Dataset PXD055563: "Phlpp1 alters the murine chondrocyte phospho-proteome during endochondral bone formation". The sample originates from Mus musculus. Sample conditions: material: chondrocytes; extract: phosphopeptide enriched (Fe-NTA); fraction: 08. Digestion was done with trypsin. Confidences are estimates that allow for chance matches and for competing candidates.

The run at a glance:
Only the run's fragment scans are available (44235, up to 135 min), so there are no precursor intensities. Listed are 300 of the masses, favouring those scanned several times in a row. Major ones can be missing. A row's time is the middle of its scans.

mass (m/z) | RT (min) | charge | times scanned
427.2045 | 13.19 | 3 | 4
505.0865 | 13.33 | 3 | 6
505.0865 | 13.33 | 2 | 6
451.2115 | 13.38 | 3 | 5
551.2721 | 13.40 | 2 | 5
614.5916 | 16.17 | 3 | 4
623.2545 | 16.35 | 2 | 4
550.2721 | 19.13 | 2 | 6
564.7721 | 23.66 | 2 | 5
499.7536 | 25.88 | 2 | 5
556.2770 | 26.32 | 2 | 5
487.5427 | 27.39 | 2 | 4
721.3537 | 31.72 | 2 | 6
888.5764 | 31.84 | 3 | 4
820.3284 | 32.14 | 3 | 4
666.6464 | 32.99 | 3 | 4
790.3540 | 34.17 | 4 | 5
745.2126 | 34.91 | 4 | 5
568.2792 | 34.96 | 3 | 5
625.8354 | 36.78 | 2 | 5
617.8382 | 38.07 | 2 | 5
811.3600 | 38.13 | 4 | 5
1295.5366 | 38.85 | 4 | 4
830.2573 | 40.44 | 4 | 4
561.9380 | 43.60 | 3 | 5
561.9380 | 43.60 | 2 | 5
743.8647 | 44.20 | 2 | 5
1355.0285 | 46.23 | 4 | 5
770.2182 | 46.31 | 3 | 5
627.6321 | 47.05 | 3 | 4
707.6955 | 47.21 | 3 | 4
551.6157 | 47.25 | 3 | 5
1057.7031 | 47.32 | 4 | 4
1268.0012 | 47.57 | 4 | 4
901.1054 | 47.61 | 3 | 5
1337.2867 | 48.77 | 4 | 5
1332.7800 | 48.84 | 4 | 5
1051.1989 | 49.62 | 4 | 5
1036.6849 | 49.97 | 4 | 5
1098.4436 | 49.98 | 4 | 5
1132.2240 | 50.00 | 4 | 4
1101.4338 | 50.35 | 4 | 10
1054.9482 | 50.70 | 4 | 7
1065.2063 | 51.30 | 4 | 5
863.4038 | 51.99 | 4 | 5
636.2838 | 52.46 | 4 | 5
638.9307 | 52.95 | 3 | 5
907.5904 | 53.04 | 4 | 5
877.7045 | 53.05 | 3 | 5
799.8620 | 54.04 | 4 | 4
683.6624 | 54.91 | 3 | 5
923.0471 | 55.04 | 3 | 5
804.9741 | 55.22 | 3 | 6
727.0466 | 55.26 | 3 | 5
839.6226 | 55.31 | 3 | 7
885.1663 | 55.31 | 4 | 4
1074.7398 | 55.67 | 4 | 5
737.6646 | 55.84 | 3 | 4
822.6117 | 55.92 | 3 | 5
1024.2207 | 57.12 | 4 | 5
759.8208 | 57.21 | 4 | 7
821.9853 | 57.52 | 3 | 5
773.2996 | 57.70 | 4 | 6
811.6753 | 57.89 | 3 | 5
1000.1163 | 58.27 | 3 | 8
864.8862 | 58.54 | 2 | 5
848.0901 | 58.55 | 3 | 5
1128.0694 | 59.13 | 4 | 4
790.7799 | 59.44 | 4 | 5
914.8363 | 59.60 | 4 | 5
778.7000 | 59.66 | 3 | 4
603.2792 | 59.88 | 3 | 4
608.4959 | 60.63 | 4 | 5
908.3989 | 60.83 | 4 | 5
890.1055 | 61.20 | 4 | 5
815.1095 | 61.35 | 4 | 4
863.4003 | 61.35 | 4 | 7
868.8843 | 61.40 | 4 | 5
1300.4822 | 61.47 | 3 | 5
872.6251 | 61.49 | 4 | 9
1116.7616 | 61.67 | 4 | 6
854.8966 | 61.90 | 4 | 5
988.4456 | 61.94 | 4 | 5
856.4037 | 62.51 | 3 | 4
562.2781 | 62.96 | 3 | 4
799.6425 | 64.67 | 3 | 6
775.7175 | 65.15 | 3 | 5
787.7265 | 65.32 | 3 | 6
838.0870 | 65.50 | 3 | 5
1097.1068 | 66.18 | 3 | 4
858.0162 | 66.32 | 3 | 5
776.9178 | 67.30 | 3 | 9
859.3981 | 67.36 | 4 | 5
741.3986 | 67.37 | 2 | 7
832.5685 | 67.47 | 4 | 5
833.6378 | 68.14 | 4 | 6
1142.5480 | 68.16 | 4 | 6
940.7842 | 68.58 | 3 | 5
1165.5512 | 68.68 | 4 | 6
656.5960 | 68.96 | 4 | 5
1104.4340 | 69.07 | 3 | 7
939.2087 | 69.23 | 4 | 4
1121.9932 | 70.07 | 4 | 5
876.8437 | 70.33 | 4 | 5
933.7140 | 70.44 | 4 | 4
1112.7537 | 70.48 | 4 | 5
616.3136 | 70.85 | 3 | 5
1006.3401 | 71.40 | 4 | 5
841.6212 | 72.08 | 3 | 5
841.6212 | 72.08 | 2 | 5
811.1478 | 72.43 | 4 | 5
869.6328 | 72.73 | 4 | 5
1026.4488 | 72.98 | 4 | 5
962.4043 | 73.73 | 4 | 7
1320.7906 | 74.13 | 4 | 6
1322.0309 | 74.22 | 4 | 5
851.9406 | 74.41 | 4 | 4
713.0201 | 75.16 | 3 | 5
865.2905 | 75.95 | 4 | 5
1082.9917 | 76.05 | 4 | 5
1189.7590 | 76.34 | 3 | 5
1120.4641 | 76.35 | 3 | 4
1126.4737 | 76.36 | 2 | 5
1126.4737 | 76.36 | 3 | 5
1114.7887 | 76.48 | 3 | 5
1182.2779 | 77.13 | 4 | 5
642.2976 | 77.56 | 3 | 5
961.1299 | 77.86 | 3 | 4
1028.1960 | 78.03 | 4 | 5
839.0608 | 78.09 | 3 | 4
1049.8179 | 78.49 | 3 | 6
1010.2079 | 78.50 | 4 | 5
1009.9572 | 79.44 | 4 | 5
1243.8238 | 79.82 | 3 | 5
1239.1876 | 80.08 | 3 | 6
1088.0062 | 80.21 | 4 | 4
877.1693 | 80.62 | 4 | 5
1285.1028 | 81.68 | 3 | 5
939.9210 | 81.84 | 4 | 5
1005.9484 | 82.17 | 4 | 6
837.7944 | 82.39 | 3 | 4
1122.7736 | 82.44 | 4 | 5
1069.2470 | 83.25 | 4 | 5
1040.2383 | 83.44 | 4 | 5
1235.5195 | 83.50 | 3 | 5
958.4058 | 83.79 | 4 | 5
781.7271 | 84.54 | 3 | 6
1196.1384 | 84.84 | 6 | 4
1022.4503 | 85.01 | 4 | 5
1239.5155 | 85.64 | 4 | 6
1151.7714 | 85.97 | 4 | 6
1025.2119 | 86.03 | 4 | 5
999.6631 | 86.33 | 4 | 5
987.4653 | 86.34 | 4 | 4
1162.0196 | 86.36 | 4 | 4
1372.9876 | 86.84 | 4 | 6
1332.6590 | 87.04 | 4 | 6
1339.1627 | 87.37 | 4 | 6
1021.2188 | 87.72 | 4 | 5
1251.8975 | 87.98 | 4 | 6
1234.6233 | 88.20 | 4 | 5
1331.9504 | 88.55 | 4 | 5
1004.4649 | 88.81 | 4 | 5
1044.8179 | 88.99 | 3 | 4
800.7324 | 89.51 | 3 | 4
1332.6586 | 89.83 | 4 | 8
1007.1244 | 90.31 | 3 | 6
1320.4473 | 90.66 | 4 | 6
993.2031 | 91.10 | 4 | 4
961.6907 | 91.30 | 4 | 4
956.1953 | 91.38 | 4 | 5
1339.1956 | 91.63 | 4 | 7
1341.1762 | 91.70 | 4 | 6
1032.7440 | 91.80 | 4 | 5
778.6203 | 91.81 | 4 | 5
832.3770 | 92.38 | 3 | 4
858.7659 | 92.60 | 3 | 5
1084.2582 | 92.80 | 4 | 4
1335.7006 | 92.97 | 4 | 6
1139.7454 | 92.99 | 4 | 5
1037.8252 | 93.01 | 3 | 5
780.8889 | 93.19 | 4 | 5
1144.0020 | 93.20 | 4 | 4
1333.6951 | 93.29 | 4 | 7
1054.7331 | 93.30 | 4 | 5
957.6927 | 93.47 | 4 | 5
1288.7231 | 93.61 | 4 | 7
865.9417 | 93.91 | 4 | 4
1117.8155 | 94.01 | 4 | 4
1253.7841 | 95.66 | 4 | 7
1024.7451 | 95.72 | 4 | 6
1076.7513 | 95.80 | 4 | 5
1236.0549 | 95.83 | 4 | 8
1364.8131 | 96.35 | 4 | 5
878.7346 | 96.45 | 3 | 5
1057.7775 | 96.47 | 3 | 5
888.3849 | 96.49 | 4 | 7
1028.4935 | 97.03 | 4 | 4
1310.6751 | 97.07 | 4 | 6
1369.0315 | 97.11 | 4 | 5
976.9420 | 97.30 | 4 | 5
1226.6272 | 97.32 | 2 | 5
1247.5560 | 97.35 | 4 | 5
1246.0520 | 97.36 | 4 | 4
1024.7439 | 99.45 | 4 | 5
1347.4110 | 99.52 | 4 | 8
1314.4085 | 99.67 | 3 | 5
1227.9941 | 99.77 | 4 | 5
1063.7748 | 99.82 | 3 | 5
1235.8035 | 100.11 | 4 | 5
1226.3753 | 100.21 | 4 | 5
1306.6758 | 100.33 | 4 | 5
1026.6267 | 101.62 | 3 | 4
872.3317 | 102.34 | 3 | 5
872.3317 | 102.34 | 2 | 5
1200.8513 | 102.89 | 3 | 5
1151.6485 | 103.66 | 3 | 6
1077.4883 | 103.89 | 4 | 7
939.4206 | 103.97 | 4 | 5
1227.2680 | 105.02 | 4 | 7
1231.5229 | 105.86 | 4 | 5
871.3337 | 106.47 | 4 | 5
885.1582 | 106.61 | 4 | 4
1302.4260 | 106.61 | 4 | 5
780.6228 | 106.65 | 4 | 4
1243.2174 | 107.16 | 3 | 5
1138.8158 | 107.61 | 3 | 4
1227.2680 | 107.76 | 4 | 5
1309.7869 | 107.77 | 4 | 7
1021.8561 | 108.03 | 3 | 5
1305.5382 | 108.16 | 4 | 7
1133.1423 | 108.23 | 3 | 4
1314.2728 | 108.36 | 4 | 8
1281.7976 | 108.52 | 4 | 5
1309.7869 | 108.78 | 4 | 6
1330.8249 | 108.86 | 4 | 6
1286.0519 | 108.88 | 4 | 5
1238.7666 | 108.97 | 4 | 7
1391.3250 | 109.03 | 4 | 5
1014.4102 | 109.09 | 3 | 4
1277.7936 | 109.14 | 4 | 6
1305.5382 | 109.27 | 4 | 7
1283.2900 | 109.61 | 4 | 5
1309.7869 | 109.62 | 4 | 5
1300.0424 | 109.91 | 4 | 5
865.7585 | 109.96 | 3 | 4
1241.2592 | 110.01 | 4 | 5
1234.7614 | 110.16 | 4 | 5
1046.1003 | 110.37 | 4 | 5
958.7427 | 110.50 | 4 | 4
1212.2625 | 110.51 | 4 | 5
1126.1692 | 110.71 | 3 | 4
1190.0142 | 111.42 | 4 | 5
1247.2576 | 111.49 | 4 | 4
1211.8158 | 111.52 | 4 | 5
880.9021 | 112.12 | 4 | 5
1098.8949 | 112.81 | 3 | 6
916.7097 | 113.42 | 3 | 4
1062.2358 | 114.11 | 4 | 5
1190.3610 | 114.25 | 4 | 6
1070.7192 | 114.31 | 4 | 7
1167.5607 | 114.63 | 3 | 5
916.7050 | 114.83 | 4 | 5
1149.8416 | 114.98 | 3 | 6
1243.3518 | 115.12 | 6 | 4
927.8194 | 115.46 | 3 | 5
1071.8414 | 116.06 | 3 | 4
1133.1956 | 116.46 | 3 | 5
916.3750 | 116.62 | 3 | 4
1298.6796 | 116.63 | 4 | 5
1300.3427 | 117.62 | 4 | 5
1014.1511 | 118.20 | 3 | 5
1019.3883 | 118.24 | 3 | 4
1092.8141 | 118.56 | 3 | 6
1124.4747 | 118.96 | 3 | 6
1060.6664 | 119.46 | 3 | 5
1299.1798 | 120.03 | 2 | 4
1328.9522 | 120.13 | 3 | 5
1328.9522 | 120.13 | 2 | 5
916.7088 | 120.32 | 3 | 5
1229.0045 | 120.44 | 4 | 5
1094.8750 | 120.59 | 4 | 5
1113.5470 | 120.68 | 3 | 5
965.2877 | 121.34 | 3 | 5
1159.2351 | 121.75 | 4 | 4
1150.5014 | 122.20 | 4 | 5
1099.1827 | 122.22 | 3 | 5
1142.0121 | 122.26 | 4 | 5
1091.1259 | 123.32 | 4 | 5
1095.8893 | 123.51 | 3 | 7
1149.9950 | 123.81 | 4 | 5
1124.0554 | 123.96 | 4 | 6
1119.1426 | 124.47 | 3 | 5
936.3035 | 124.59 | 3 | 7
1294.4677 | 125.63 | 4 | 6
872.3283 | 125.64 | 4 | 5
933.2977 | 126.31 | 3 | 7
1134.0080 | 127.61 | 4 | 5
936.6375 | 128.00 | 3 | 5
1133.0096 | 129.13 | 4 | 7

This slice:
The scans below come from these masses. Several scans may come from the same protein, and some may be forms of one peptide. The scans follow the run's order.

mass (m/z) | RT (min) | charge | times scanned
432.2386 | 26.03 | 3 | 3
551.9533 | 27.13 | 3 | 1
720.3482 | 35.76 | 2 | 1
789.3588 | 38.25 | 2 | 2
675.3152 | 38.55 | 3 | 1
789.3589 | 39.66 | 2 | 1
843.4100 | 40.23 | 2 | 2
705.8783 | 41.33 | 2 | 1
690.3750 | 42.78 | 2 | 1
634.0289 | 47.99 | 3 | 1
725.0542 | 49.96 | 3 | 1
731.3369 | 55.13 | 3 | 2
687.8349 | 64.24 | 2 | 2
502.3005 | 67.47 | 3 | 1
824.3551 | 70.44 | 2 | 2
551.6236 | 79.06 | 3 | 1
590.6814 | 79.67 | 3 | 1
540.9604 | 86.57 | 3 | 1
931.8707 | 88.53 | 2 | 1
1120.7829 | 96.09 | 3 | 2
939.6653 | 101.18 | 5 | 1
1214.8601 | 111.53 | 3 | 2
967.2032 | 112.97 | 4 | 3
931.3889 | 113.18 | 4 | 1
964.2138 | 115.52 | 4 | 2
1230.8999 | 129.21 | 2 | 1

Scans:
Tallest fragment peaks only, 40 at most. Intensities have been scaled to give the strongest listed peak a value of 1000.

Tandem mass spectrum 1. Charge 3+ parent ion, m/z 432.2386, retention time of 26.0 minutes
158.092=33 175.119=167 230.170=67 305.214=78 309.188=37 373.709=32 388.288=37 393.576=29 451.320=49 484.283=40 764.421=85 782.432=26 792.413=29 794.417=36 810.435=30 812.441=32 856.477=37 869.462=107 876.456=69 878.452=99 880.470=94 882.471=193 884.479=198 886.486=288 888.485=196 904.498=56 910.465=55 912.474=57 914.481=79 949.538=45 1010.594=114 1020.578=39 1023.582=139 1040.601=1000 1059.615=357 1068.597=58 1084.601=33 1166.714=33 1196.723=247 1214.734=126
Match: no reliable match

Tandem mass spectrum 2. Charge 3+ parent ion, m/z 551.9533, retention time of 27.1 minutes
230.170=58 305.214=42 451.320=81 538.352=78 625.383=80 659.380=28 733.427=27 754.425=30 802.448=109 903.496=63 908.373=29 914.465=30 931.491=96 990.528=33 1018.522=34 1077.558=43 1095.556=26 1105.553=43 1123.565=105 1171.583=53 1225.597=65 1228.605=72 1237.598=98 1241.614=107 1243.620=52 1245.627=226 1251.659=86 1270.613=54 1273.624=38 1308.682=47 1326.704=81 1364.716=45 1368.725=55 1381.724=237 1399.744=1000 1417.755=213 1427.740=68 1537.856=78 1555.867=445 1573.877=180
Match: (tmtpro)-RGTGGS(ph)ESSK(tmtpro) 90%
Protein: SUN domain-containing protein 2 (Sun2, Q8BJS4)
Explained peaks:
| m/z | ion |
|---|---|
| 305.214 | intact tag |
| 451.320 | y1 |
| 538.352 | y2 |
| 625.383 | y3 |
| 659.380 | b4-NH3 |
| 733.427 | b5 |
| 754.425 | y4 |
| 802.448 | b6-H3PO4 |
| 931.491 | b7-H3PO4 |
| 1018.522 | b8-H3PO4 |
| 1095.556 | y9-H3PO4 |
| 1105.553 | b9-H3PO4 |

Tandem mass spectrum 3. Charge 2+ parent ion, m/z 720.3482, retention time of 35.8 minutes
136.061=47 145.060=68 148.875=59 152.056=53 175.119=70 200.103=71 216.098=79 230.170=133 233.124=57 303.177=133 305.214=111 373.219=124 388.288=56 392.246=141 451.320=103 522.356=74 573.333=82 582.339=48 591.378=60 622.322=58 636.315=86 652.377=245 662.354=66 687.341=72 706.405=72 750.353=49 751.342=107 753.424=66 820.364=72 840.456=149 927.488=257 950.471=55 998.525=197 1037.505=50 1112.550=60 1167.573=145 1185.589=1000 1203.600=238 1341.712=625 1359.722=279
Match: (tmtpro)-SEDDS(ph)AK(tmtpro) 90%
Protein: DNA topoisomerase 2-beta (Top2b, Q64511)
Explained peaks:
| m/z | ion |
|---|---|
| 305.214 | intact tag |
| 392.246 | b1 |
| 451.320 | y1 |
| 522.356 | y2 |
| 591.378 | y3-H3PO4 |
| 636.315 | b3 |
| 706.405 | y4-H3PO4 |
| 751.342 | b4 |
| 820.364 | b5-H3PO4 |
| 950.471 | y6-H3PO4 |

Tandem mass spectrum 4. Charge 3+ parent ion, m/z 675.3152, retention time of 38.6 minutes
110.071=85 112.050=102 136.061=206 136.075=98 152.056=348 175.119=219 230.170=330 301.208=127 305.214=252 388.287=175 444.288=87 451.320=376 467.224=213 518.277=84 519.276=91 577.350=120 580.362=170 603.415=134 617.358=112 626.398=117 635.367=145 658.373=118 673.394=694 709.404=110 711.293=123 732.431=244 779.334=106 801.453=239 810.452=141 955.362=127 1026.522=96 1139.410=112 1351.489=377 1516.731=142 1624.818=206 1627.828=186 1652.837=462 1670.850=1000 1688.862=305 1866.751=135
Match: (tmtpro)-T(ph)RTSS(ph)SETEEK(tmtpro) isolated at M+1 35% or (tmtpro)-TRTS(ph)S(ph)SETEEK(tmtpro) isolated at M+1 25% or (tmtpro)-TRT(ph)SS(ph)SETEEK(tmtpro) isolated at M+1 10%
The doubt is over which residue is modified.
Protein: CD2-associated protein (Cd2ap, Q9JLQ0), if the peptide is right
Explained peaks, assuming the first:
| m/z | ion |
|---|---|
| 305.214 | intact tag |
| 451.320 | y1 |
| 580.362 | y2 |
| 709.404 | y3 |
| 732.431 | b4-H3PO4 |
| 810.452 | y4 |
| 1026.522 | y6 |

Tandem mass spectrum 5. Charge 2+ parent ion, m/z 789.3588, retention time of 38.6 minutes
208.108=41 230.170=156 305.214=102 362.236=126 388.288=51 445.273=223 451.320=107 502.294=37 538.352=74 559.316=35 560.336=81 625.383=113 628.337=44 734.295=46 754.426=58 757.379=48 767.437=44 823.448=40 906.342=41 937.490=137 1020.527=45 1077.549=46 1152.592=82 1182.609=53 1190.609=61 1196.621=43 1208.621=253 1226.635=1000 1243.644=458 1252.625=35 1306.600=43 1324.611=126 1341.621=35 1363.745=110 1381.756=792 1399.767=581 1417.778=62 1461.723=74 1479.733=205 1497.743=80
Against scan 2, this peptide measures about 76.14 Da lighter. The peaks in common include scan 2's y1, y2, y3 and y4.
Match: (tmtpro)-GT(ph)GGS(ph)ESSK(tmtpro) 99%
Protein: SUN domain-containing protein 2 (Sun2, Q8BJS4)
Explained peaks:
| m/z | ion |
|---|---|
| 305.214 | intact tag |
| 362.236 | b1 |
| 445.273 | b2-H3PO4 |
| 451.320 | y1 |
| 502.294 | b3-H3PO4 |
| 538.352 | y2 |
| 559.316 | b4-H3PO4 |
| 625.383 | y3 |
| 754.426 | y4 |
| 823.448 | y5-H3PO4 |
| 937.490 | y7-H3PO4 |

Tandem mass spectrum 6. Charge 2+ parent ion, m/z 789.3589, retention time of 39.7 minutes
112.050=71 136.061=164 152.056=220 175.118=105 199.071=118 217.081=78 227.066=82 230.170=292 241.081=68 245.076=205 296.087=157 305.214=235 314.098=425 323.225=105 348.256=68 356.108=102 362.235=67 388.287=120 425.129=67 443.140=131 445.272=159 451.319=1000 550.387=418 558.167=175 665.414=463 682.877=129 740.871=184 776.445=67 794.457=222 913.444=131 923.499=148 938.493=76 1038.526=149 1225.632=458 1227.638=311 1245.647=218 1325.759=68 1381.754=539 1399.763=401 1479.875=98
Match: (tmtpro)-GT(ph)GGSESS(ph)K(tmtpro) 35% or (tmtpro)-GT(ph)GGSES(ph)SK(tmtpro) 15% or (tmtpro)-GT(ph)GGS(ph)ESSK(tmtpro) 15% or (tmtpro)-GTGGS(ph)ESS(ph)K(tmtpro) 10%
The doubt is over which residue is modified.
Protein: SUN domain-containing protein 2 (Sun2, Q8BJS4), if the peptide is right
Explained peaks, assuming the first:
| m/z | ion |
|---|---|
| 305.214 | intact tag |
| 362.235 | b1 |
| 445.272 | b2-H3PO4 |
| 451.319 | y1 |

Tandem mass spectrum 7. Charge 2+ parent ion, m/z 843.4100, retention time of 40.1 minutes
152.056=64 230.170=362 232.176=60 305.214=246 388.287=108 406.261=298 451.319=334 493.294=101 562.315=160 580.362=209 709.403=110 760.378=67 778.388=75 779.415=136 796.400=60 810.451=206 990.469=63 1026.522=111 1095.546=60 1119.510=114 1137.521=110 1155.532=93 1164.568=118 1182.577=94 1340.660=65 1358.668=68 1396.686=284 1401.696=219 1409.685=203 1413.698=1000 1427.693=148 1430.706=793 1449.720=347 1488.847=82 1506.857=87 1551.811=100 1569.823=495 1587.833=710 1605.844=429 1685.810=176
Match: (tmtpro)-TSS(ph)SETEEK(tmtpro) 95%
Protein: CD2-associated protein (Cd2ap, Q9JLQ0)
Explained peaks:
| m/z | ion |
|---|---|
| 305.214 | intact tag |
| 406.261 | b1 |
| 451.319 | y1 |
| 493.294 | b2 |
| 562.315 | b3-H3PO4 |
| 580.362 | y2 |
| 709.403 | y3 |
| 778.388 | b5-H3PO4 |
| 810.451 | y4 |
| 1026.522 | y6 |
| 1095.546 | y7-H3PO4 |
| 1137.521 | b8-H3PO4 |
| 1182.577 | y8-H3PO4 |
| 1685.810 | precursor |

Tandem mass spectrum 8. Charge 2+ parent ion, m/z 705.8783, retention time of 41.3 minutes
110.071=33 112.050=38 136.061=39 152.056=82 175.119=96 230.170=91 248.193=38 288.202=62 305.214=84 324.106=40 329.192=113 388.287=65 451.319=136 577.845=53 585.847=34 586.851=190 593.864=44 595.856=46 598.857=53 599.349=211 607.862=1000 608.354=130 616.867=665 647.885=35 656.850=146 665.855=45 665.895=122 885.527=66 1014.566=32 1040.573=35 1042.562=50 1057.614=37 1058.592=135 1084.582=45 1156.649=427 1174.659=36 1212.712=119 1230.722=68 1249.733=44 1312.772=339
Match: (tmtpro)-SVSS(ph)SQK(tmtpro) 20% or (tmtpro)-SVS(ph)SSQK(tmtpro) 15% or (tmtpro)-SVSSS(ph)QK(tmtpro) 15% or (tmtpro)-S(ph)VSSSQK(tmtpro) 10%
The doubt is over which residue is modified.
Protein: MAP/microtubule affinity-regulating kinase 3 (Mark3, Q03141), if the peptide is right
Explained peaks, assuming the first:
| m/z | ion |
|---|---|
| 305.214 | intact tag |
| 451.319 | y1 |

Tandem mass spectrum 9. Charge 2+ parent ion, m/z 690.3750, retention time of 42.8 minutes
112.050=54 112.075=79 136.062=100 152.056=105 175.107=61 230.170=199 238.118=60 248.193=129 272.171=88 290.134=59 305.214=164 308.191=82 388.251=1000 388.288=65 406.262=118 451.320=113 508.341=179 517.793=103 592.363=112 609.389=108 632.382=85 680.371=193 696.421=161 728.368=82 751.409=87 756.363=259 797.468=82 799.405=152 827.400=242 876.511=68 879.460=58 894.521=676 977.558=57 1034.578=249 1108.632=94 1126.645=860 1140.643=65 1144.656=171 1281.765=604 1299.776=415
Match: (tmtpro)-T(ph)PTSTGK(tmtpro) 99%
Protein: DNA topoisomerase 2-beta (Top2b, Q64511)
Explained peaks:
| m/z | ion |
|---|---|
| 305.214 | intact tag |
| 451.320 | y1 |
| 508.341 | y2 |
| 592.363 | y3-NH3 |
| 609.389 | y3 |
| 696.421 | y4 |
| 797.468 | y5 |
| 876.511 | y6-H2O |
| 894.521 | y6 |

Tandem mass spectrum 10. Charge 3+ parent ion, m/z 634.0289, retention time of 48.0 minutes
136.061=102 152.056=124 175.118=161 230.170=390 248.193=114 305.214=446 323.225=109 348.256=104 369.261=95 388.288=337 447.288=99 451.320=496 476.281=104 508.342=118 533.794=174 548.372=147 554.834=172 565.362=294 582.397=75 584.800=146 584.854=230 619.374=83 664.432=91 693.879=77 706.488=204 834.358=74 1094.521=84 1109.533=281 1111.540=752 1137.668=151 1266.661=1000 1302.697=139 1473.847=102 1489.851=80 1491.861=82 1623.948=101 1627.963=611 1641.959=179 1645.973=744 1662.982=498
Match: (tmtpro)-K(tmtpro)SS(ph)SSAVGGK(tmtpro) 55% or (tmtpro)-K(tmtpro)S(ph)SSSAVGGK(tmtpro) 25%
The doubt is over which residue is modified.
Protein: MAP/microtubule affinity-regulating kinase 3 (Mark3, Q03141)
Explained peaks, assuming the first:
| m/z | ion |
|---|---|
| 305.214 | intact tag |
| 369.261 | b1(2+) |
| 447.288 | b3-H3PO4(2+) |
| 451.320 | y1 |
| 508.342 | y2 |
| 565.362 | y3 |
| 619.374 | b7-H3PO4(2+) |
| 664.432 | y4 |

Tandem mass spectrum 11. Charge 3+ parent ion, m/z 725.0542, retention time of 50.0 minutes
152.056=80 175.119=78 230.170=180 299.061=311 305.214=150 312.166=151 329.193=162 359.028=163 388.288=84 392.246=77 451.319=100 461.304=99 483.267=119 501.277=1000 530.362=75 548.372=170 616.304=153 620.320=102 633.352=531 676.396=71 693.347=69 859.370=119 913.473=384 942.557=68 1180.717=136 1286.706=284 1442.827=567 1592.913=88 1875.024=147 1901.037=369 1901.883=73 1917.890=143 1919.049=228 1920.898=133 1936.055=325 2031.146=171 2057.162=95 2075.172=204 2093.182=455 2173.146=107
Match: (tmtpro)-SGTTPK(tmtpro)PVT(ph)N(deam)ATPGR 50%
Protein: Cell division cycle 5-like protein (Cdc5l, Q6A068), if the peptide is right
Explained peaks:
| m/z | ion |
|---|---|
| 175.119 | y1 |
| 305.214 | intact tag |
| 312.166 | y3-NH3 |
| 329.193 | y3 |
| 392.246 | b1 |
| 483.267 | y5-H2O |
| 501.277 | y5 |
| 616.304 | y6 |
| 633.352 | b4-H2O |
| 1180.717 | b6 |
| 2173.146 | precursor |

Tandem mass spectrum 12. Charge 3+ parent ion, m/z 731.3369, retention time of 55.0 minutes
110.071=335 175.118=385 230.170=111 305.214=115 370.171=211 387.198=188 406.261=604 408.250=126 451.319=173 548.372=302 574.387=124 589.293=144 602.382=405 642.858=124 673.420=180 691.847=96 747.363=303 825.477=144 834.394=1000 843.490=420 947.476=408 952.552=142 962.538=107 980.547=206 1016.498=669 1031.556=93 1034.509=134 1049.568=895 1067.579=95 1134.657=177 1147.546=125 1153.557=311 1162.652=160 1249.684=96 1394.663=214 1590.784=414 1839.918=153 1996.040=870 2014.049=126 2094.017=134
Match: (tmtpro)-TPVAS(ph)THS(ph)ISSATTPDR 85% or (tmtpro)-TPVAST(ph)HS(ph)ISSATTPDR 15%
The doubt is over which residue is modified.
Protein: MAP/microtubule affinity-regulating kinase 3 (Mark3, Q03141)
Explained peaks, assuming the first:
| m/z | ion |
|---|---|
| 110.071 | H immonium |
| 175.118 | y1 |
| 305.214 | intact tag |
| 370.171 | y3-NH3 |
| 387.198 | y3 |
| 406.261 | b1 |
| 574.387 | a3 |
| 589.293 | y5 |
| 602.382 | b3 |
| 673.420 | b4 |
| 747.363 | y7 |
| 834.394 | y8 |
| 843.490 | b6-H3PO4 |
| 947.476 | y9 |
| 980.547 | b7-H3PO4 |
| 1016.498 | y10-H3PO4 |
| 1147.546 | b8-H3PO4 |
| 1153.557 | y11-H3PO4 |

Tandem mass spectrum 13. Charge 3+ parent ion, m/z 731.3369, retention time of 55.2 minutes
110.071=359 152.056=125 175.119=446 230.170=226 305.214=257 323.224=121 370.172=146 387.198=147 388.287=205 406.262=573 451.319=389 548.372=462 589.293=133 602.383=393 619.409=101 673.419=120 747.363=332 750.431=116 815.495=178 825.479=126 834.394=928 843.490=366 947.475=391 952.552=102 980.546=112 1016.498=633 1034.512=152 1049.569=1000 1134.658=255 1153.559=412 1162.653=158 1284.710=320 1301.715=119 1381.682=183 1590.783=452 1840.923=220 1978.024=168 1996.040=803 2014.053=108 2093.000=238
Same precursor as scan 12 and at about the same time. The peaks in common include scan 12's b3, b4, y1, y3, y5, y7, y8 and y9.
Match: (tmtpro)-TPVAS(ph)THS(ph)ISSATTPDR 90% or (tmtpro)-TPVAST(ph)HS(ph)ISSATTPDR 10%
The doubt is over which residue is modified.
Protein: MAP/microtubule affinity-regulating kinase 3 (Mark3, Q03141)
Explained peaks, assuming the first:
| m/z | ion |
|---|---|
| 110.071 | H immonium |
| 175.119 | y1 |
| 305.214 | intact tag |
| 370.172 | y3-NH3 |
| 387.198 | y3 |
| 406.262 | b1 |
| 589.293 | y5 |
| 602.383 | b3 |
| 673.419 | b4 |
| 747.363 | y7 |
| 834.394 | y8 |
| 843.490 | b6-H3PO4 |
| 947.475 | y9 |
| 980.546 | b7-H3PO4 |
| 1016.498 | y10-H3PO4 |
| 1153.559 | y11-H3PO4 |

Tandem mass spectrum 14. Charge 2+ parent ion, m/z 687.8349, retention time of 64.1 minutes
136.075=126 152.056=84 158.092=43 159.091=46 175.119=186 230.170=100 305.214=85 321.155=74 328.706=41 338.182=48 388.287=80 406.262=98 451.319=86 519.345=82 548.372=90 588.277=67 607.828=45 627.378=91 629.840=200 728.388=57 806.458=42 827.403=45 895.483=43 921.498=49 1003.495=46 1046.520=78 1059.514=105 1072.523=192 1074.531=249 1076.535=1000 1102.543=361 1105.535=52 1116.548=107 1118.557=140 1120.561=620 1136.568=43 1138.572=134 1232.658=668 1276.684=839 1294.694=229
Match: (tmtpro)-TITS(ph)SYYR 60% or (tmtpro)-TIT(ph)SSYYR 25%
The doubt is over which residue is modified.
Protein: Ras-related protein Rab-1A (Rab1a, P62821) (or a close relative)
Explained peaks, assuming the first:
| m/z | ion |
|---|---|
| 136.075 | Y immonium |
| 158.092 | y1-NH3 |
| 175.119 | y1 |
| 305.214 | intact tag |
| 321.155 | y2-NH3 |
| 338.182 | y2 |
| 406.262 | b1 |
| 519.345 | b2 |
| 588.277 | y4 |

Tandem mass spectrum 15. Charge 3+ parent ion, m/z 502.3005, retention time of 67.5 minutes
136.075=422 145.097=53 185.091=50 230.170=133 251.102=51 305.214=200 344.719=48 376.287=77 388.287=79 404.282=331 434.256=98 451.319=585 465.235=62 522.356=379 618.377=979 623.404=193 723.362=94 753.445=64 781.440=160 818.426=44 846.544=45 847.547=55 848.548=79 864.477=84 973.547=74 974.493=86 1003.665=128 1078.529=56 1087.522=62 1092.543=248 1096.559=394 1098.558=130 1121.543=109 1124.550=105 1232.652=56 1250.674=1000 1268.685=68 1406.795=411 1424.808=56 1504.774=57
Match: (tmtpro)-VVDYTTAK(tmtpro) 99%
Protein: Ras-related protein Rab-1A (Rab1a, P62821)
Explained peaks:
| m/z | ion |
|---|---|
| 136.075 | Y immonium |
| 305.214 | intact tag |
| 376.287 | a1 |
| 404.282 | b1 |
| 451.319 | y1 |
| 522.356 | y2 |
| 618.377 | b3 |
| 623.404 | y3 |
| 753.445 | a4 |
| 781.440 | b4 |
| 864.477 | b5-H2O |

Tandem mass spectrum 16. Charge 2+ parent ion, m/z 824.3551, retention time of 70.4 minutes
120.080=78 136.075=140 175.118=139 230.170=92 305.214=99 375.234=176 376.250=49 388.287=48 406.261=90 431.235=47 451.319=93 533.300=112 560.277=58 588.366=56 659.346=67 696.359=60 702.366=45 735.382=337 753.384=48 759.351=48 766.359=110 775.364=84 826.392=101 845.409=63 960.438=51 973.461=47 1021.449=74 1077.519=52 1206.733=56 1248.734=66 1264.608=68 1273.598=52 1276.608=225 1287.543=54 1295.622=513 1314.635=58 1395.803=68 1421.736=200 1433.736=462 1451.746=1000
Match: (tmtpro)-TLS(ph)S(ph)SSMDLSR 30% or (tmtpro)-TLS(ph)SS(ph)SMDLSR 20% or (tmtpro)-TLS(ph)SSS(ph)MDLSR 20% or (tmtpro)-TLSS(ph)S(ph)SMDLSR 5%
The doubt is over which residue is modified.
Protein: Kinesin light chain (Klc2, Q91YS4), if the peptide is right
Explained peaks, assuming the first:
| m/z | ion |
|---|---|
| 175.118 | y1 |
| 305.214 | intact tag |
| 375.234 | y3 |
| 406.261 | b1 |
| 588.366 | b3-H3PO4 |
| 775.364 | precursor-H3PO4(2+) |

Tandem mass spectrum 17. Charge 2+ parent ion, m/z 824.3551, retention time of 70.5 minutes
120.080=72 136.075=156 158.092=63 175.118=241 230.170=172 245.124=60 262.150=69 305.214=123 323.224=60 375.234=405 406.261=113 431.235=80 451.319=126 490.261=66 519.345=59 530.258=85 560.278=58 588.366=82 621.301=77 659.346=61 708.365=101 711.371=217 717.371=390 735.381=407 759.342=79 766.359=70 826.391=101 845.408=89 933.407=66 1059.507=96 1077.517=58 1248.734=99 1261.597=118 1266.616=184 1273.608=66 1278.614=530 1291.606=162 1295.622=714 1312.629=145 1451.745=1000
Match: (tmtpro)-TLS(ph)S(ph)SSMDLSR 30% or (tmtpro)-TLS(ph)SSS(ph)MDLSR 25% or (tmtpro)-TLS(ph)SS(ph)SMDLSR 20% or (tmtpro)-TLSS(ph)S(ph)SMDLSR 5%
The doubt is over which residue is modified.
Protein: Kinesin light chain (Klc2, Q91YS4)
Explained peaks, assuming the first:
| m/z | ion |
|---|---|
| 158.092 | y1-NH3 |
| 175.118 | y1 |
| 245.124 | y2-NH3 |
| 262.150 | y2 |
| 305.214 | intact tag |
| 375.234 | y3 |
| 406.261 | b1 |
| 490.261 | y4 |
| 519.345 | b2 |
| 588.366 | b3-H3PO4 |
| 621.301 | y5 |

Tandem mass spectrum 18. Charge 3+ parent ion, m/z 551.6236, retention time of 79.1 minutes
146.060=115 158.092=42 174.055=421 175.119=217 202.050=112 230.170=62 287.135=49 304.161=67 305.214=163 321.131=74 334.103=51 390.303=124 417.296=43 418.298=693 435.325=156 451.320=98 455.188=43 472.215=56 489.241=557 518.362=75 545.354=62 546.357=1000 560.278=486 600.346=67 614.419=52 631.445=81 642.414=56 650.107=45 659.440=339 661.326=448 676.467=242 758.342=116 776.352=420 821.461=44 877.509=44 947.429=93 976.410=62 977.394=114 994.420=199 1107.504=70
Match: (tmtpro)-LQLW(diox)DTAGQER 70% or (tmtpro)-LQIW(diox)DTAGQER 5% or (tmtpro)-IQLW(diox)DTAGQER 5% or (tmtpro)-IQIW(diox)DTAGQER 5%
I/L variants: identical fragment masses.
Protein: Ras-related protein Rab-1A (Rab1a, P62821) (or a close relative)
Explained peaks, assuming the first:
| m/z | ion |
|---|---|
| 158.092 | y1-NH3 |
| 175.119 | y1 |
| 287.135 | y2-NH3 |
| 304.161 | y2 |
| 305.214 | intact tag |
| 334.103 | internal-W(diox)D |
| 390.303 | a1 |
| 418.298 | b1 |
| 472.215 | y4-NH3 |
| 489.241 | y4 |
| 518.362 | a2 |
| 546.357 | b2 |
| 560.278 | y5 |
| 631.445 | a3 |
| 642.414 | b3-NH3 |
| 659.440 | b3 |
| 661.326 | y6 |
| 758.342 | y7-H2O |
| 776.352 | y7 |
| 877.509 | b4 |
| 976.410 | y8-H2O |
| 977.394 | y8-NH3 |
| 994.420 | y8 |
| 1107.504 | y9 |

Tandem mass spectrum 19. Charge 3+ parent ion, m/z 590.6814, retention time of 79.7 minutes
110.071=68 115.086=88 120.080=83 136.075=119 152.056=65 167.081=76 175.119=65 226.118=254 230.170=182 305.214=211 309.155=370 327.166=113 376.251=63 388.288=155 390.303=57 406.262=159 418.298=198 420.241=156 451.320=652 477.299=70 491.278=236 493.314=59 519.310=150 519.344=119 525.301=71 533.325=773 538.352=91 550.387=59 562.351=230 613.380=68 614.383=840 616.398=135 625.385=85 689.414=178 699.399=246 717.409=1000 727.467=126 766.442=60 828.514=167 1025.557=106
Match: (tmtpro)-LDPSPQTIYK(tmtpro) 99%
Protein: Eukaryotic translation initiation factor 4 gamma 2 (Eif4g2, Q62448)
Explained peaks:
| m/z | ion |
|---|---|
| 136.075 | Y immonium |
| 226.118 | internal-PQ |
| 305.214 | intact tag |
| 309.155 | internal-PQT-H2O |
| 327.166 | internal-PQT |
| 390.303 | a1 |
| 418.298 | b1 |
| 451.320 | y1 |
| 533.325 | b2 |
| 614.383 | y2 |
| 689.414 | a4 |
| 699.399 | b4-H2O |
| 717.409 | b4 |
| 727.467 | y3 |
| 828.514 | y4 |
| 1025.557 | b7-H2O |

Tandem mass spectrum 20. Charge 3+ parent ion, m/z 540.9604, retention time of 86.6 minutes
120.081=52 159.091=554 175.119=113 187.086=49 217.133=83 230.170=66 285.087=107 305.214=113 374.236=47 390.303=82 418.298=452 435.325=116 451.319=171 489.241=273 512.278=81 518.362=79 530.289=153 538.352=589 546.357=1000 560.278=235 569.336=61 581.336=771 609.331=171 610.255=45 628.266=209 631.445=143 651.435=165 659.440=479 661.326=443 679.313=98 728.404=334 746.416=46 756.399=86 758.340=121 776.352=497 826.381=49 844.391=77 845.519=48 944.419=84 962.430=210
Match: (tmtpro)-LQIWDTAGQER 50% or (tmtpro)-LQLWDTAGQER 30% or (tmtpro)-IQLWDTAGQER 15%
I/L variants: identical fragment masses.
Protein: Ras-related protein Rab-1A (Rab1a, P62821) (or a close relative)
Explained peaks, assuming the first:
| m/z | ion |
|---|---|
| 159.091 | W immonium |
| 175.119 | y1 |
| 305.214 | intact tag |
| 390.303 | a1 |
| 418.298 | b1 |
| 489.241 | y4 |
| 518.362 | a2 |
| 546.357 | b2 |
| 560.278 | y5 |
| 631.445 | a3 |
| 659.440 | b3 |
| 661.326 | y6 |
| 758.340 | y7-H2O |
| 776.352 | y7 |
| 845.519 | b4 |
| 944.419 | y8-H2O |
| 962.430 | y8 |

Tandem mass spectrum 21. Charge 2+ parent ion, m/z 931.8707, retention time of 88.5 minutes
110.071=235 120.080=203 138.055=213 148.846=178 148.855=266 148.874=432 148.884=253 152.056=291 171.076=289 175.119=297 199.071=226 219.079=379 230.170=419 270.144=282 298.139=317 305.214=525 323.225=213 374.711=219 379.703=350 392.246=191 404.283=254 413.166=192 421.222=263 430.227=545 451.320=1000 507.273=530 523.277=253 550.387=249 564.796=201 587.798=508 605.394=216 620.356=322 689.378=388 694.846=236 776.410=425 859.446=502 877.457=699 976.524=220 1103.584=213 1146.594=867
Match: (tmtpro)-SDIS(ph)STVS(ph)EVDME 80% or (tmtpro)-SDISS(ph)TVS(ph)EVDME 15%
The doubt is over which residue is modified.
Protein: Pre-rRNA-processing protein TSR1 homolog (Tsr1, Q5SWD9)
Explained peaks, assuming the first:
| m/z | ion |
|---|---|
| 305.214 | intact tag |
| 392.246 | b1 |
| 507.273 | b2 |
| 620.356 | b3 |
| 689.378 | b4-H3PO4 |
| 776.410 | b5-H3PO4 |
| 877.457 | b6-H3PO4 |
| 976.524 | b7-H3PO4 |

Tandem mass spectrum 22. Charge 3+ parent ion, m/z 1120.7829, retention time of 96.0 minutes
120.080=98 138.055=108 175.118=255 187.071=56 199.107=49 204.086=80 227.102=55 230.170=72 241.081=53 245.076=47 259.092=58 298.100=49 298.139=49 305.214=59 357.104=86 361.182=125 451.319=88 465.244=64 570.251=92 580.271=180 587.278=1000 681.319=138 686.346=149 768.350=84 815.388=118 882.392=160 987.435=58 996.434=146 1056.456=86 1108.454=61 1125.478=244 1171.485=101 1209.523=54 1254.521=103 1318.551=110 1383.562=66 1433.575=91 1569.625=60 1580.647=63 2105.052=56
Match: (tmtpro)-C(cam)DTSNNEEEGELFDFDS(ph)GDEVPEADR 99%
Protein: Rho guanine nucleotide exchange factor 10 (Arhgef10, Q8C033)
Explained peaks:
| m/z | ion |
|---|---|
| 120.080 | F immonium |
| 175.118 | y1 |
| 187.071 | internal-EG |
| 199.107 | internal-PE-CO |
| 227.102 | internal-PE |
| 241.081 | internal-EE-H2O |
| 245.076 | internal-DE |
| 259.092 | internal-EE |
| 298.139 | internal-PEA |
| 305.214 | intact tag |
| 361.182 | y3 |
| 465.244 | b1 |
| 570.251 | y5-NH3 |
| 580.271 | b2 |
| 587.278 | y5 |
| 681.319 | b3 |
| 686.346 | y6 |
| 768.350 | b4 |
| 815.388 | y7 |
| 882.392 | b5 |
| 987.435 | y9 |
| 996.434 | b6 |
| 1056.456 | y10-H3PO4 |
| 1108.454 | b7-NH3 |
| 1125.478 | b7 |
| 1171.485 | y11-H3PO4 |
| 1254.521 | b8 |
| 1318.551 | y12-H3PO4 |
| 1383.562 | b9 |
| 1433.575 | y13-H3PO4 |
| 1569.625 | b11 |
| 1580.647 | y14-H3PO4 |

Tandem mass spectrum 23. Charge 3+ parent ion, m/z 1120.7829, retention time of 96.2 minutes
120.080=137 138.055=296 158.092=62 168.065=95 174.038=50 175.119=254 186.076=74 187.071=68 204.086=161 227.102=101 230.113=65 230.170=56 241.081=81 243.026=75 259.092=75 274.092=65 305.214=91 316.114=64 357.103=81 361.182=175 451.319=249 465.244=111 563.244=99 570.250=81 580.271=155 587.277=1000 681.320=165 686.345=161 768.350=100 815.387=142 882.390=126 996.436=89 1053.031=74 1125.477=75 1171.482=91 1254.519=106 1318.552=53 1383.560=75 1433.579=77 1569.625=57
The same precursor as scan 22 and at about the same time. The peaks in common include that scan's b8, b9, b11, y1, y3, y5, y6 and y7.
Match: (tmtpro)-C(cam)DTSNNEEEGELFDFDS(ph)GDEVPEADR 99%
Protein: Rho guanine nucleotide exchange factor 10 (Arhgef10, Q8C033)
Explained peaks:
| m/z | ion |
|---|---|
| 120.080 | F immonium |
| 158.092 | y1-NH3 |
| 175.119 | y1 |
| 187.071 | internal-EG |
| 227.102 | internal-PE |
| 241.081 | internal-EE-H2O |
| 259.092 | internal-EE |
| 305.214 | intact tag |
| 316.114 | internal-EEG |
| 361.182 | y3 |
| 465.244 | b1 |
| 570.250 | y5-NH3 |
| 580.271 | b2 |
| 587.277 | y5 |
| 681.320 | b3 |
| 686.345 | y6 |
| 768.350 | b4 |
| 815.387 | y7 |
| 882.390 | b5 |
| 996.436 | b6 |
| 1125.477 | b7 |
| 1171.482 | y11-H3PO4 |
| 1254.519 | b8 |
| 1318.552 | y12-H3PO4 |
| 1383.560 | b9 |
| 1433.579 | y13-H3PO4 |
| 1569.625 | b11 |

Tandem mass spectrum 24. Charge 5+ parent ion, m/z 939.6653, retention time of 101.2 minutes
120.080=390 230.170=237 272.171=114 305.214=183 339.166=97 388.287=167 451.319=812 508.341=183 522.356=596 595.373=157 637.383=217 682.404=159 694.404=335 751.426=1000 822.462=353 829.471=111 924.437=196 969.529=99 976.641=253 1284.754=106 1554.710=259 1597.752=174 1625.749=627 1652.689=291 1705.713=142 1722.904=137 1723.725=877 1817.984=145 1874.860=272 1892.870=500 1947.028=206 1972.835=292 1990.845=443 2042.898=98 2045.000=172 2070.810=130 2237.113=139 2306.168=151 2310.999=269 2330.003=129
Match: (tmtpro)-VK(tmtpro)AS(ph)PITNDGEDEFVPS(ph)DGLDK(tmtpro)DEYAFSSGK(tmtpro) 70% or (tmtpro)-VK(tmtpro)AS(ph)PITNDGEDEFVPSDGLDK(tmtpro)DEY(ph)AFSSGK(tmtpro) 20%
The doubt is over which residue is modified.
Protein: DNA topoisomerase 2-beta (Top2b, Q64511)
Explained peaks, assuming the first:
| m/z | ion |
|---|---|
| 120.080 | F immonium |
| 305.214 | intact tag |
| 451.319 | y1 |
| 508.341 | y2 |
| 595.373 | y3 |
| 682.404 | y4 |
| 829.471 | y5 |
| 976.641 | b4-H3PO4 |
| 1284.754 | b6 |
| 1722.904 | y10-NH3 |
| 1817.984 | b12-H3PO4 |
| 1947.028 | b13-H3PO4 |
| 2045.000 | b13 |
| 2306.168 | y16-H3PO4 |

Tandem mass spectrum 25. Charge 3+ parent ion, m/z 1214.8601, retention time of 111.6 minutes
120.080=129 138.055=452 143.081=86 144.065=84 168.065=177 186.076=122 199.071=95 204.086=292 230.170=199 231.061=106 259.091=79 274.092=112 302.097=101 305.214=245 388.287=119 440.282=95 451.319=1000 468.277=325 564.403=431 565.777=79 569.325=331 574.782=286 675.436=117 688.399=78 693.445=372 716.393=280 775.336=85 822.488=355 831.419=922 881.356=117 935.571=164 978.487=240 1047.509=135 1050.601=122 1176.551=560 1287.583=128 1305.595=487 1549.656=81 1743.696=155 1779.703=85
Match: (tmtpro)-YTFDFS(ph)EEEDDDAAAADDSNDLEELK(tmtpro) 99%
Protein: DNA topoisomerase 2-beta (Top2b, Q64511)
Explained peaks:
| m/z | ion |
|---|---|
| 120.080 | F immonium |
| 143.081 | internal-AA |
| 231.061 | internal-DD |
| 259.091 | internal-EE |
| 302.097 | internal-DDA |
| 305.214 | intact tag |
| 440.282 | a1 |
| 451.319 | y1 |
| 468.277 | b1 |
| 564.403 | y2 |
| 569.325 | b2 |
| 675.436 | y3-H2O |
| 688.399 | a3 |
| 693.445 | y3 |
| 716.393 | b3 |
| 822.488 | y4 |
| 831.419 | b4 |
| 935.571 | y5 |
| 978.487 | b5 |
| 1047.509 | b6-H3PO4 |
| 1050.601 | y6 |
| 1176.551 | b7-H3PO4 |
| 1305.595 | b8-H3PO4 |
| 1549.656 | b10-H3PO4 |
| 1779.703 | b12-H3PO4 |

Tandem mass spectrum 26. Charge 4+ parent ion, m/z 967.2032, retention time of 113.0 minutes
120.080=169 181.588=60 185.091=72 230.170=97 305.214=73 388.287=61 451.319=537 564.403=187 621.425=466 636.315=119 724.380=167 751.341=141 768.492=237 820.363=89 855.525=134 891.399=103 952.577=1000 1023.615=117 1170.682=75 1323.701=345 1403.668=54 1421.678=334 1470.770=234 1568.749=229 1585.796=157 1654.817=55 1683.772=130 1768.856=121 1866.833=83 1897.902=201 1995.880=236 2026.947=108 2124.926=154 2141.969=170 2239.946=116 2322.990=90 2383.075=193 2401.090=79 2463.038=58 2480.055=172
Relative to scan 3, this peptide measures about 2426.10 Da heavier. The peaks in common include scan 3's b3, b4 and y1.
Match: (tmtpro)-SEDDS(ph)AK(tmtpro)FDS(ph)NEEDTASVFAPSFGLK(tmtpro) 95%
Protein: DNA topoisomerase 2-beta (Top2b, Q64511)
Explained peaks:
| m/z | ion |
|---|---|
| 120.080 | F immonium |
| 185.091 | internal-PS |
| 305.214 | intact tag |
| 451.319 | y1 |
| 564.403 | y2 |
| 621.425 | y3 |
| 636.315 | b3 |
| 751.341 | b4 |
| 768.492 | y4 |
| 820.363 | b5-H3PO4 |
| 855.525 | y5 |
| 891.399 | b6-H3PO4 |
| 952.577 | y6 |
| 1023.615 | y7 |
| 1170.682 | y8 |
| 1323.701 | b7-H3PO4 |
| 1403.668 | b7-H2O |
| 1421.678 | b7 |
| 1470.770 | b8-H3PO4 |
| 1568.749 | b8 |
| 1585.796 | b9-H3PO4 |
| 1683.772 | b9 |
| 1866.833 | b11-H3PO4 |
| 1995.880 | b12-H3PO4 |
| 2124.926 | b13-H3PO4 |
| 2239.946 | b14-H3PO4 |

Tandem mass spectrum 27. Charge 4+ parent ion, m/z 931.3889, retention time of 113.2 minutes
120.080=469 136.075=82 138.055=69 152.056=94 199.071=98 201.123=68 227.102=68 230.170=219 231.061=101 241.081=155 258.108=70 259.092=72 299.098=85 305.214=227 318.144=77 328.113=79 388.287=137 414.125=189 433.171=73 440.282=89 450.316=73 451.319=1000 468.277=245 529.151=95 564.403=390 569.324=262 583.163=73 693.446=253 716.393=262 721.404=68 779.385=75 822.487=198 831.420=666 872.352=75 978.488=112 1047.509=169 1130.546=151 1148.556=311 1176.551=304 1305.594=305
Relative to scan 25, this peptide measures about 79.97 Da heavier. Shared peaks include scan 25's b2, b3, b4, b5, y1, y2, y3 and y4.
Match: (tmtpro)-YTFDFS(ph)EEEDDDAAAADDS(ph)NDLEELK(tmtpro) 90%
Protein: DNA topoisomerase 2-beta (Top2b, Q64511)
Explained peaks:
| m/z | ion |
|---|---|
| 120.080 | F immonium |
| 136.075 | Y immonium |
| 231.061 | internal-DD |
| 241.081 | internal-EE-H2O |
| 258.108 | internal-DAA |
| 259.092 | internal-EE |
| 305.214 | intact tag |
| 440.282 | a1 |
| 451.319 | y1 |
| 468.277 | b1 |
| 564.403 | y2 |
| 569.324 | b2 |
| 693.446 | y3 |
| 716.393 | b3 |
| 822.487 | y4 |
| 831.420 | b4 |
| 978.488 | b5 |
| 1047.509 | b6-H3PO4 |
| 1176.551 | b7-H3PO4 |
| 1305.594 | b8-H3PO4 |

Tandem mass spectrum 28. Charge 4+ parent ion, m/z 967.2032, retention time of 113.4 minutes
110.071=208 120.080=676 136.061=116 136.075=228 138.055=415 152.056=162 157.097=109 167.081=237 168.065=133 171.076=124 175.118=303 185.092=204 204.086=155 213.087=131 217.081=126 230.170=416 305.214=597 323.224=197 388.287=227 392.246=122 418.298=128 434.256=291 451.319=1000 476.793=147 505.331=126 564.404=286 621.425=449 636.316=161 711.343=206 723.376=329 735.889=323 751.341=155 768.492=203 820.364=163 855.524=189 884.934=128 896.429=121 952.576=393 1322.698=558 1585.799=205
Match: (tmtpro)-SEDDS(ph)AK(tmtpro)FDSNEEDTAS(ph)VFAPSFGLK(tmtpro) 45% or (tmtpro)-SEDDS(ph)AK(tmtpro)FDS(ph)NEEDTASVFAPSFGLK(tmtpro) 30% or (tmtpro)-SEDDS(ph)AK(tmtpro)FDSNEEDT(ph)ASVFAPSFGLK(tmtpro) 20%
The doubt is over which residue is modified.
Protein: DNA topoisomerase 2-beta (Top2b, Q64511)
Explained peaks, assuming the first:
| m/z | ion |
|---|---|
| 120.080 | F immonium |
| 157.097 | internal-PS-CO |
| 167.081 | internal-PS-H2O |
| 185.092 | internal-PS |
| 217.081 | internal-DT |
| 305.214 | intact tag |
| 392.246 | b1 |
| 451.319 | y1 |
| 476.793 | y6(2+) |
| 564.404 | y2 |
| 621.425 | y3 |
| 636.316 | b3 |
| 711.343 | b7(2+) |
| 735.889 | b8-H3PO4(2+) |
| 751.341 | b4 |
| 768.492 | y4 |
| 820.364 | b5-H3PO4 |
| 855.524 | y5 |
| 952.576 | y6 |
| 1585.799 | b9-H3PO4 |

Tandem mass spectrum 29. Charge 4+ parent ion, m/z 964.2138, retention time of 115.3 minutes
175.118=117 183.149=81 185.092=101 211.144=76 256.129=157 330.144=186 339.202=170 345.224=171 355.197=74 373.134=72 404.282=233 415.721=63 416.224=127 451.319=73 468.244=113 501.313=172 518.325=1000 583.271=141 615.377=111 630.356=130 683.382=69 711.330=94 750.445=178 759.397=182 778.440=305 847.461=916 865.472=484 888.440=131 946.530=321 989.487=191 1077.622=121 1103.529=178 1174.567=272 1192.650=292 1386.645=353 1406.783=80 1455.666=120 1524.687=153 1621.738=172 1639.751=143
Match: (tmtpro)-VNPYSVIDITPLQEDQPSS(ph)PDANTEEEGVGLR 95% or (tmtpro)-VNPYSVIDITPLQEDQPS(ph)SPDANTEEEGVGLR 5%
The doubt is over which residue is modified.
Protein: Rho guanine nucleotide exchange factor 10 (Arhgef10, Q8C033)
Explained peaks, assuming the first:
| m/z | ion |
|---|---|
| 175.118 | y1 |
| 183.149 | internal-PL-CO |
| 185.092 | internal-PS |
| 211.144 | internal-PL |
| 339.202 | internal-PLQ |
| 345.224 | y3 |
| 373.134 | internal-QED |
| 404.282 | b1 |
| 468.244 | internal-PLQE |
| 501.313 | y5 |
| 518.325 | b2 |
| 583.271 | internal-PLQED |
| 615.377 | b3 |
| 630.356 | y6 |
| 711.330 | internal-PLQEDQ |
| 750.445 | a4 |
| 759.397 | y7 |
| 778.440 | b4 |
| 847.461 | b5-H2O |
| 865.472 | b5 |
| 888.440 | y8 |
| 946.530 | b6-H2O |
| 989.487 | y9 |
| 1077.622 | b7 |
| 1103.529 | y10 |
| 1174.567 | y11 |
| 1192.650 | b8 |
| 1386.645 | y13 |
| 1406.783 | b10 |
| 1455.666 | y14-H3PO4 |
| 1639.751 | y16-H3PO4 |

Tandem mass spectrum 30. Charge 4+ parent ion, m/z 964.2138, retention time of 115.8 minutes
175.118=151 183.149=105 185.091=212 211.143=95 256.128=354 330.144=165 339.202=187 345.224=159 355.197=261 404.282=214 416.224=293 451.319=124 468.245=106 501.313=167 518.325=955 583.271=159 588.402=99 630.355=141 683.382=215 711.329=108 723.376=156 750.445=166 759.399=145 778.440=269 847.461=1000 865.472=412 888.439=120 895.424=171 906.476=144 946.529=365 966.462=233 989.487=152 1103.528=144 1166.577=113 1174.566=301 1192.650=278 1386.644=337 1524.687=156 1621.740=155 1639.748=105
Same precursor as scan 29 and at about the same time. Recurring here: that scan's y5, y6, y7, y8, y9, y10, y11 and y13.
Match: (tmtpro)-VNPYSVIDITPLQEDQPSS(ph)PDANTEEEGVGLR 60% or (tmtpro)-VNPYSVIDIT(ph)PLQEDQPSSPDANTEEEGVGLR 20% or (tmtpro)-VNPYSVIDITPLQEDQPS(ph)SPDANTEEEGVGLR 15%
The doubt is over which residue is modified.
Protein: Rho guanine nucleotide exchange factor 10 (Arhgef10, Q8C033)
Explained peaks, assuming the first:
| m/z | ion |
|---|---|
| 175.118 | y1 |
| 183.149 | internal-PL-CO |
| 185.091 | internal-PS |
| 211.143 | internal-PL |
| 339.202 | internal-PLQ |
| 345.224 | y3 |
| 404.282 | b1 |
| 468.245 | internal-PLQE |
| 501.313 | y5 |
| 518.325 | b2 |
| 583.271 | internal-PLQED |
| 630.355 | y6 |
| 711.329 | internal-PLQEDQ |
| 750.445 | a4 |
| 759.399 | y7 |
| 778.440 | b4 |
| 847.461 | b5-H2O |
| 865.472 | b5 |
| 888.439 | y8 |
| 946.529 | b6-H2O |
| 989.487 | y9 |
| 1103.528 | y10 |
| 1174.566 | y11 |
| 1192.650 | b8 |
| 1386.644 | y13 |
| 1639.748 | y16-H3PO4 |

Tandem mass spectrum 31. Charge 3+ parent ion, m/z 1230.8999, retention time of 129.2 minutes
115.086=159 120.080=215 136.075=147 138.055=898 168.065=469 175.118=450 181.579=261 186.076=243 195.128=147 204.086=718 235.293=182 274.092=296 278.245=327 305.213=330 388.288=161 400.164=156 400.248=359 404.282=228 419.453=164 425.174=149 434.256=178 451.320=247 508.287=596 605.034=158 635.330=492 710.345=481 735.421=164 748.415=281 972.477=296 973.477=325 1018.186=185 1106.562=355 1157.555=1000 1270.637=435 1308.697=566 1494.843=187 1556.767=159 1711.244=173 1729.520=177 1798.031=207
Match: (tmtpro)-NTDLT(ph)STSLAGSNQFGS(ph)C(cam)ILGQYVSDFSVR isolated at M+2 15% or (tmtpro)-NTDLT(ph)STSLAGS(ph)NQFGSC(cam)ILGQYVSDFSVR isolated at M+2 15% or (tmtpro)-NTDLTS(ph)TSLAGSNQFGS(ph)C(cam)ILGQYVSDFSVR isolated at M+2 15% or (tmtpro)-NTDLTS(ph)TSLAGS(ph)NQFGSC(cam)ILGQYVSDFSVR isolated at M+2 15%
The doubt is over which residue is modified.
Protein: Metal transporter CNNM4 (Cnnm4, Q69ZF7), if the peptide is right
Explained peaks, assuming the first:
| m/z | ion |
|---|---|
| 120.080 | F immonium |
| 136.075 | Y immonium |
| 175.118 | y1 |
| 305.213 | intact tag |
| 508.287 | y4 |
| 635.330 | b3 |
| 710.345 | y6 |
| 748.415 | b4 |
| 972.477 | y8 |
| 973.477 | y8+i |
| 1106.562 | b8-H3PO4 |
| 1157.555 | y10 |
| 1270.637 | y11 |

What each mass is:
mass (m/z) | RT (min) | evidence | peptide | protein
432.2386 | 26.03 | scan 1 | unknown | -
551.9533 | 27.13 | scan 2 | (tmtpro)-RGTGGS(ph)ESSK(tmtpro) | Sun2
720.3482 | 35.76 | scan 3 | (tmtpro)-SEDDS(ph)AK(tmtpro) | Top2b
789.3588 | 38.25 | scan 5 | (tmtpro)-GT(ph)GGS(ph)ESSK(tmtpro) | Sun2
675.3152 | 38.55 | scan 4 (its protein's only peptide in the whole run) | (tmtpro)-T(ph)RTSS(ph)SETEEK(tmtpro) isolated at M+1 (only a guess) | Cd2ap, if the peptide is right (rests on one peptide)
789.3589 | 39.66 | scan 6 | (tmtpro)-GT(ph)GGSESS(ph)K(tmtpro) (only a guess) | Sun2, if the peptide is right
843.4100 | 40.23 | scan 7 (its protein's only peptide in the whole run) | (tmtpro)-TSS(ph)SETEEK(tmtpro) | Cd2ap (rests on one peptide)
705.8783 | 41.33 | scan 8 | (tmtpro)-SVSS(ph)SQK(tmtpro) (only a guess) | Mark3, if the peptide is right
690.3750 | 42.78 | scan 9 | (tmtpro)-T(ph)PTSTGK(tmtpro) | Top2b
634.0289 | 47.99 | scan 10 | (tmtpro)-K(tmtpro)SS(ph)SSAVGGK(tmtpro) (site uncertain) | Mark3
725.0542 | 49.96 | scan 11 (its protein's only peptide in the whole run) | (tmtpro)-SGTTPK(tmtpro)PVT(ph)N(deam)ATPGR (uncertain) | Cdc5l, if the peptide is right (rests on one peptide)
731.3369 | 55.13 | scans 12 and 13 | (tmtpro)-TPVAS(ph)THS(ph)ISSATTPDR (site uncertain) | Mark3
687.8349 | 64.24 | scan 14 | (tmtpro)-TITS(ph)SYYR (site uncertain) | Rab1a (or a close relative)
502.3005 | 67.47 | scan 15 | (tmtpro)-VVDYTTAK(tmtpro) | Rab1a
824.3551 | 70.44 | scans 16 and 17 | (tmtpro)-TLS(ph)S(ph)SSMDLSR (site uncertain) | Klc2
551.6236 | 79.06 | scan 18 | (tmtpro)-LQLW(diox)DTAGQER (I or L uncertain) | Rab1a (or a close relative)
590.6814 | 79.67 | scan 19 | (tmtpro)-LDPSPQTIYK(tmtpro) | Eif4g2
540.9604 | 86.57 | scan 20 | (tmtpro)-LQIWDTAGQER (I or L uncertain) | Rab1a (or a close relative)
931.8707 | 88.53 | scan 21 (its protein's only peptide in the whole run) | (tmtpro)-SDIS(ph)STVS(ph)EVDME (site uncertain) | Tsr1 (rests on one peptide)
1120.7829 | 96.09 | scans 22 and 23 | (tmtpro)-C(cam)DTSNNEEEGELFDFDS(ph)GDEVPEADR | Arhgef10
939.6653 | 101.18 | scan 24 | (tmtpro)-VK(tmtpro)AS(ph)PITNDGEDEFVPS(ph)DGLDK(tmtpro)DEYAFSSGK(tmtpro) (site uncertain) | Top2b
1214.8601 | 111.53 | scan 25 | (tmtpro)-YTFDFS(ph)EEEDDDAAAADDSNDLEELK(tmtpro) | Top2b
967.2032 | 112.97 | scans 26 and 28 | (tmtpro)-SEDDS(ph)AK(tmtpro)FDS(ph)NEEDTASVFAPSFGLK(tmtpro) | Top2b
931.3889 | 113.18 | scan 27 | (tmtpro)-YTFDFS(ph)EEEDDDAAAADDS(ph)NDLEELK(tmtpro) | Top2b
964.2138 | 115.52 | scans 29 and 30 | (tmtpro)-VNPYSVIDITPLQEDQPSS(ph)PDANTEEEGVGLR (site uncertain) | Arhgef10
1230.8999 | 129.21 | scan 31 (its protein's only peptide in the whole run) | (tmtpro)-NTDLT(ph)STSLAGSNQFGS(ph)C(cam)ILGQYVSDFSVR isolated at M+2 (only a guess) | Cnnm4, if the peptide is right (rests on one peptide)

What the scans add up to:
- Scans 2 and 5: 2 peptides of SUN domain-containing protein 2 (Sun2, Q8BJS4). These scans cover residues 115-124 of its 731 residues. Scan 6 may belong here too.
- Scans 3, 9, 24, 25, 26, 27 and 28: 5 peptides of DNA topoisomerase 2-beta (Top2b, Q64511). These scans cover residues 1305-1311, 1358-1414 and 1444-1469 of its 1612 residues.
- Scans 10, 12 and 13: 2 peptides of MAP/microtubule affinity-regulating kinase 3 (Mark3, Q03141). These scans cover residues 454-463 and 536-552 of its 753 residues. Scan 8 may belong here too.
- Scans 14, 15, 18 and 20: 4 peptides of Ras-related protein Rab-1A (Rab1a, P62821). These scans cover residues 62-72, 75-82 and 133-140 of its 205 residues. 3 of the peptides could also come from a close relative.
- Scans 22, 23, 29 and 30: 2 peptides of Rho guanine nucleotide exchange factor 10 (Arhgef10, Q8C033). These scans cover residues 18-43 and 90-121 of its 1345 residues.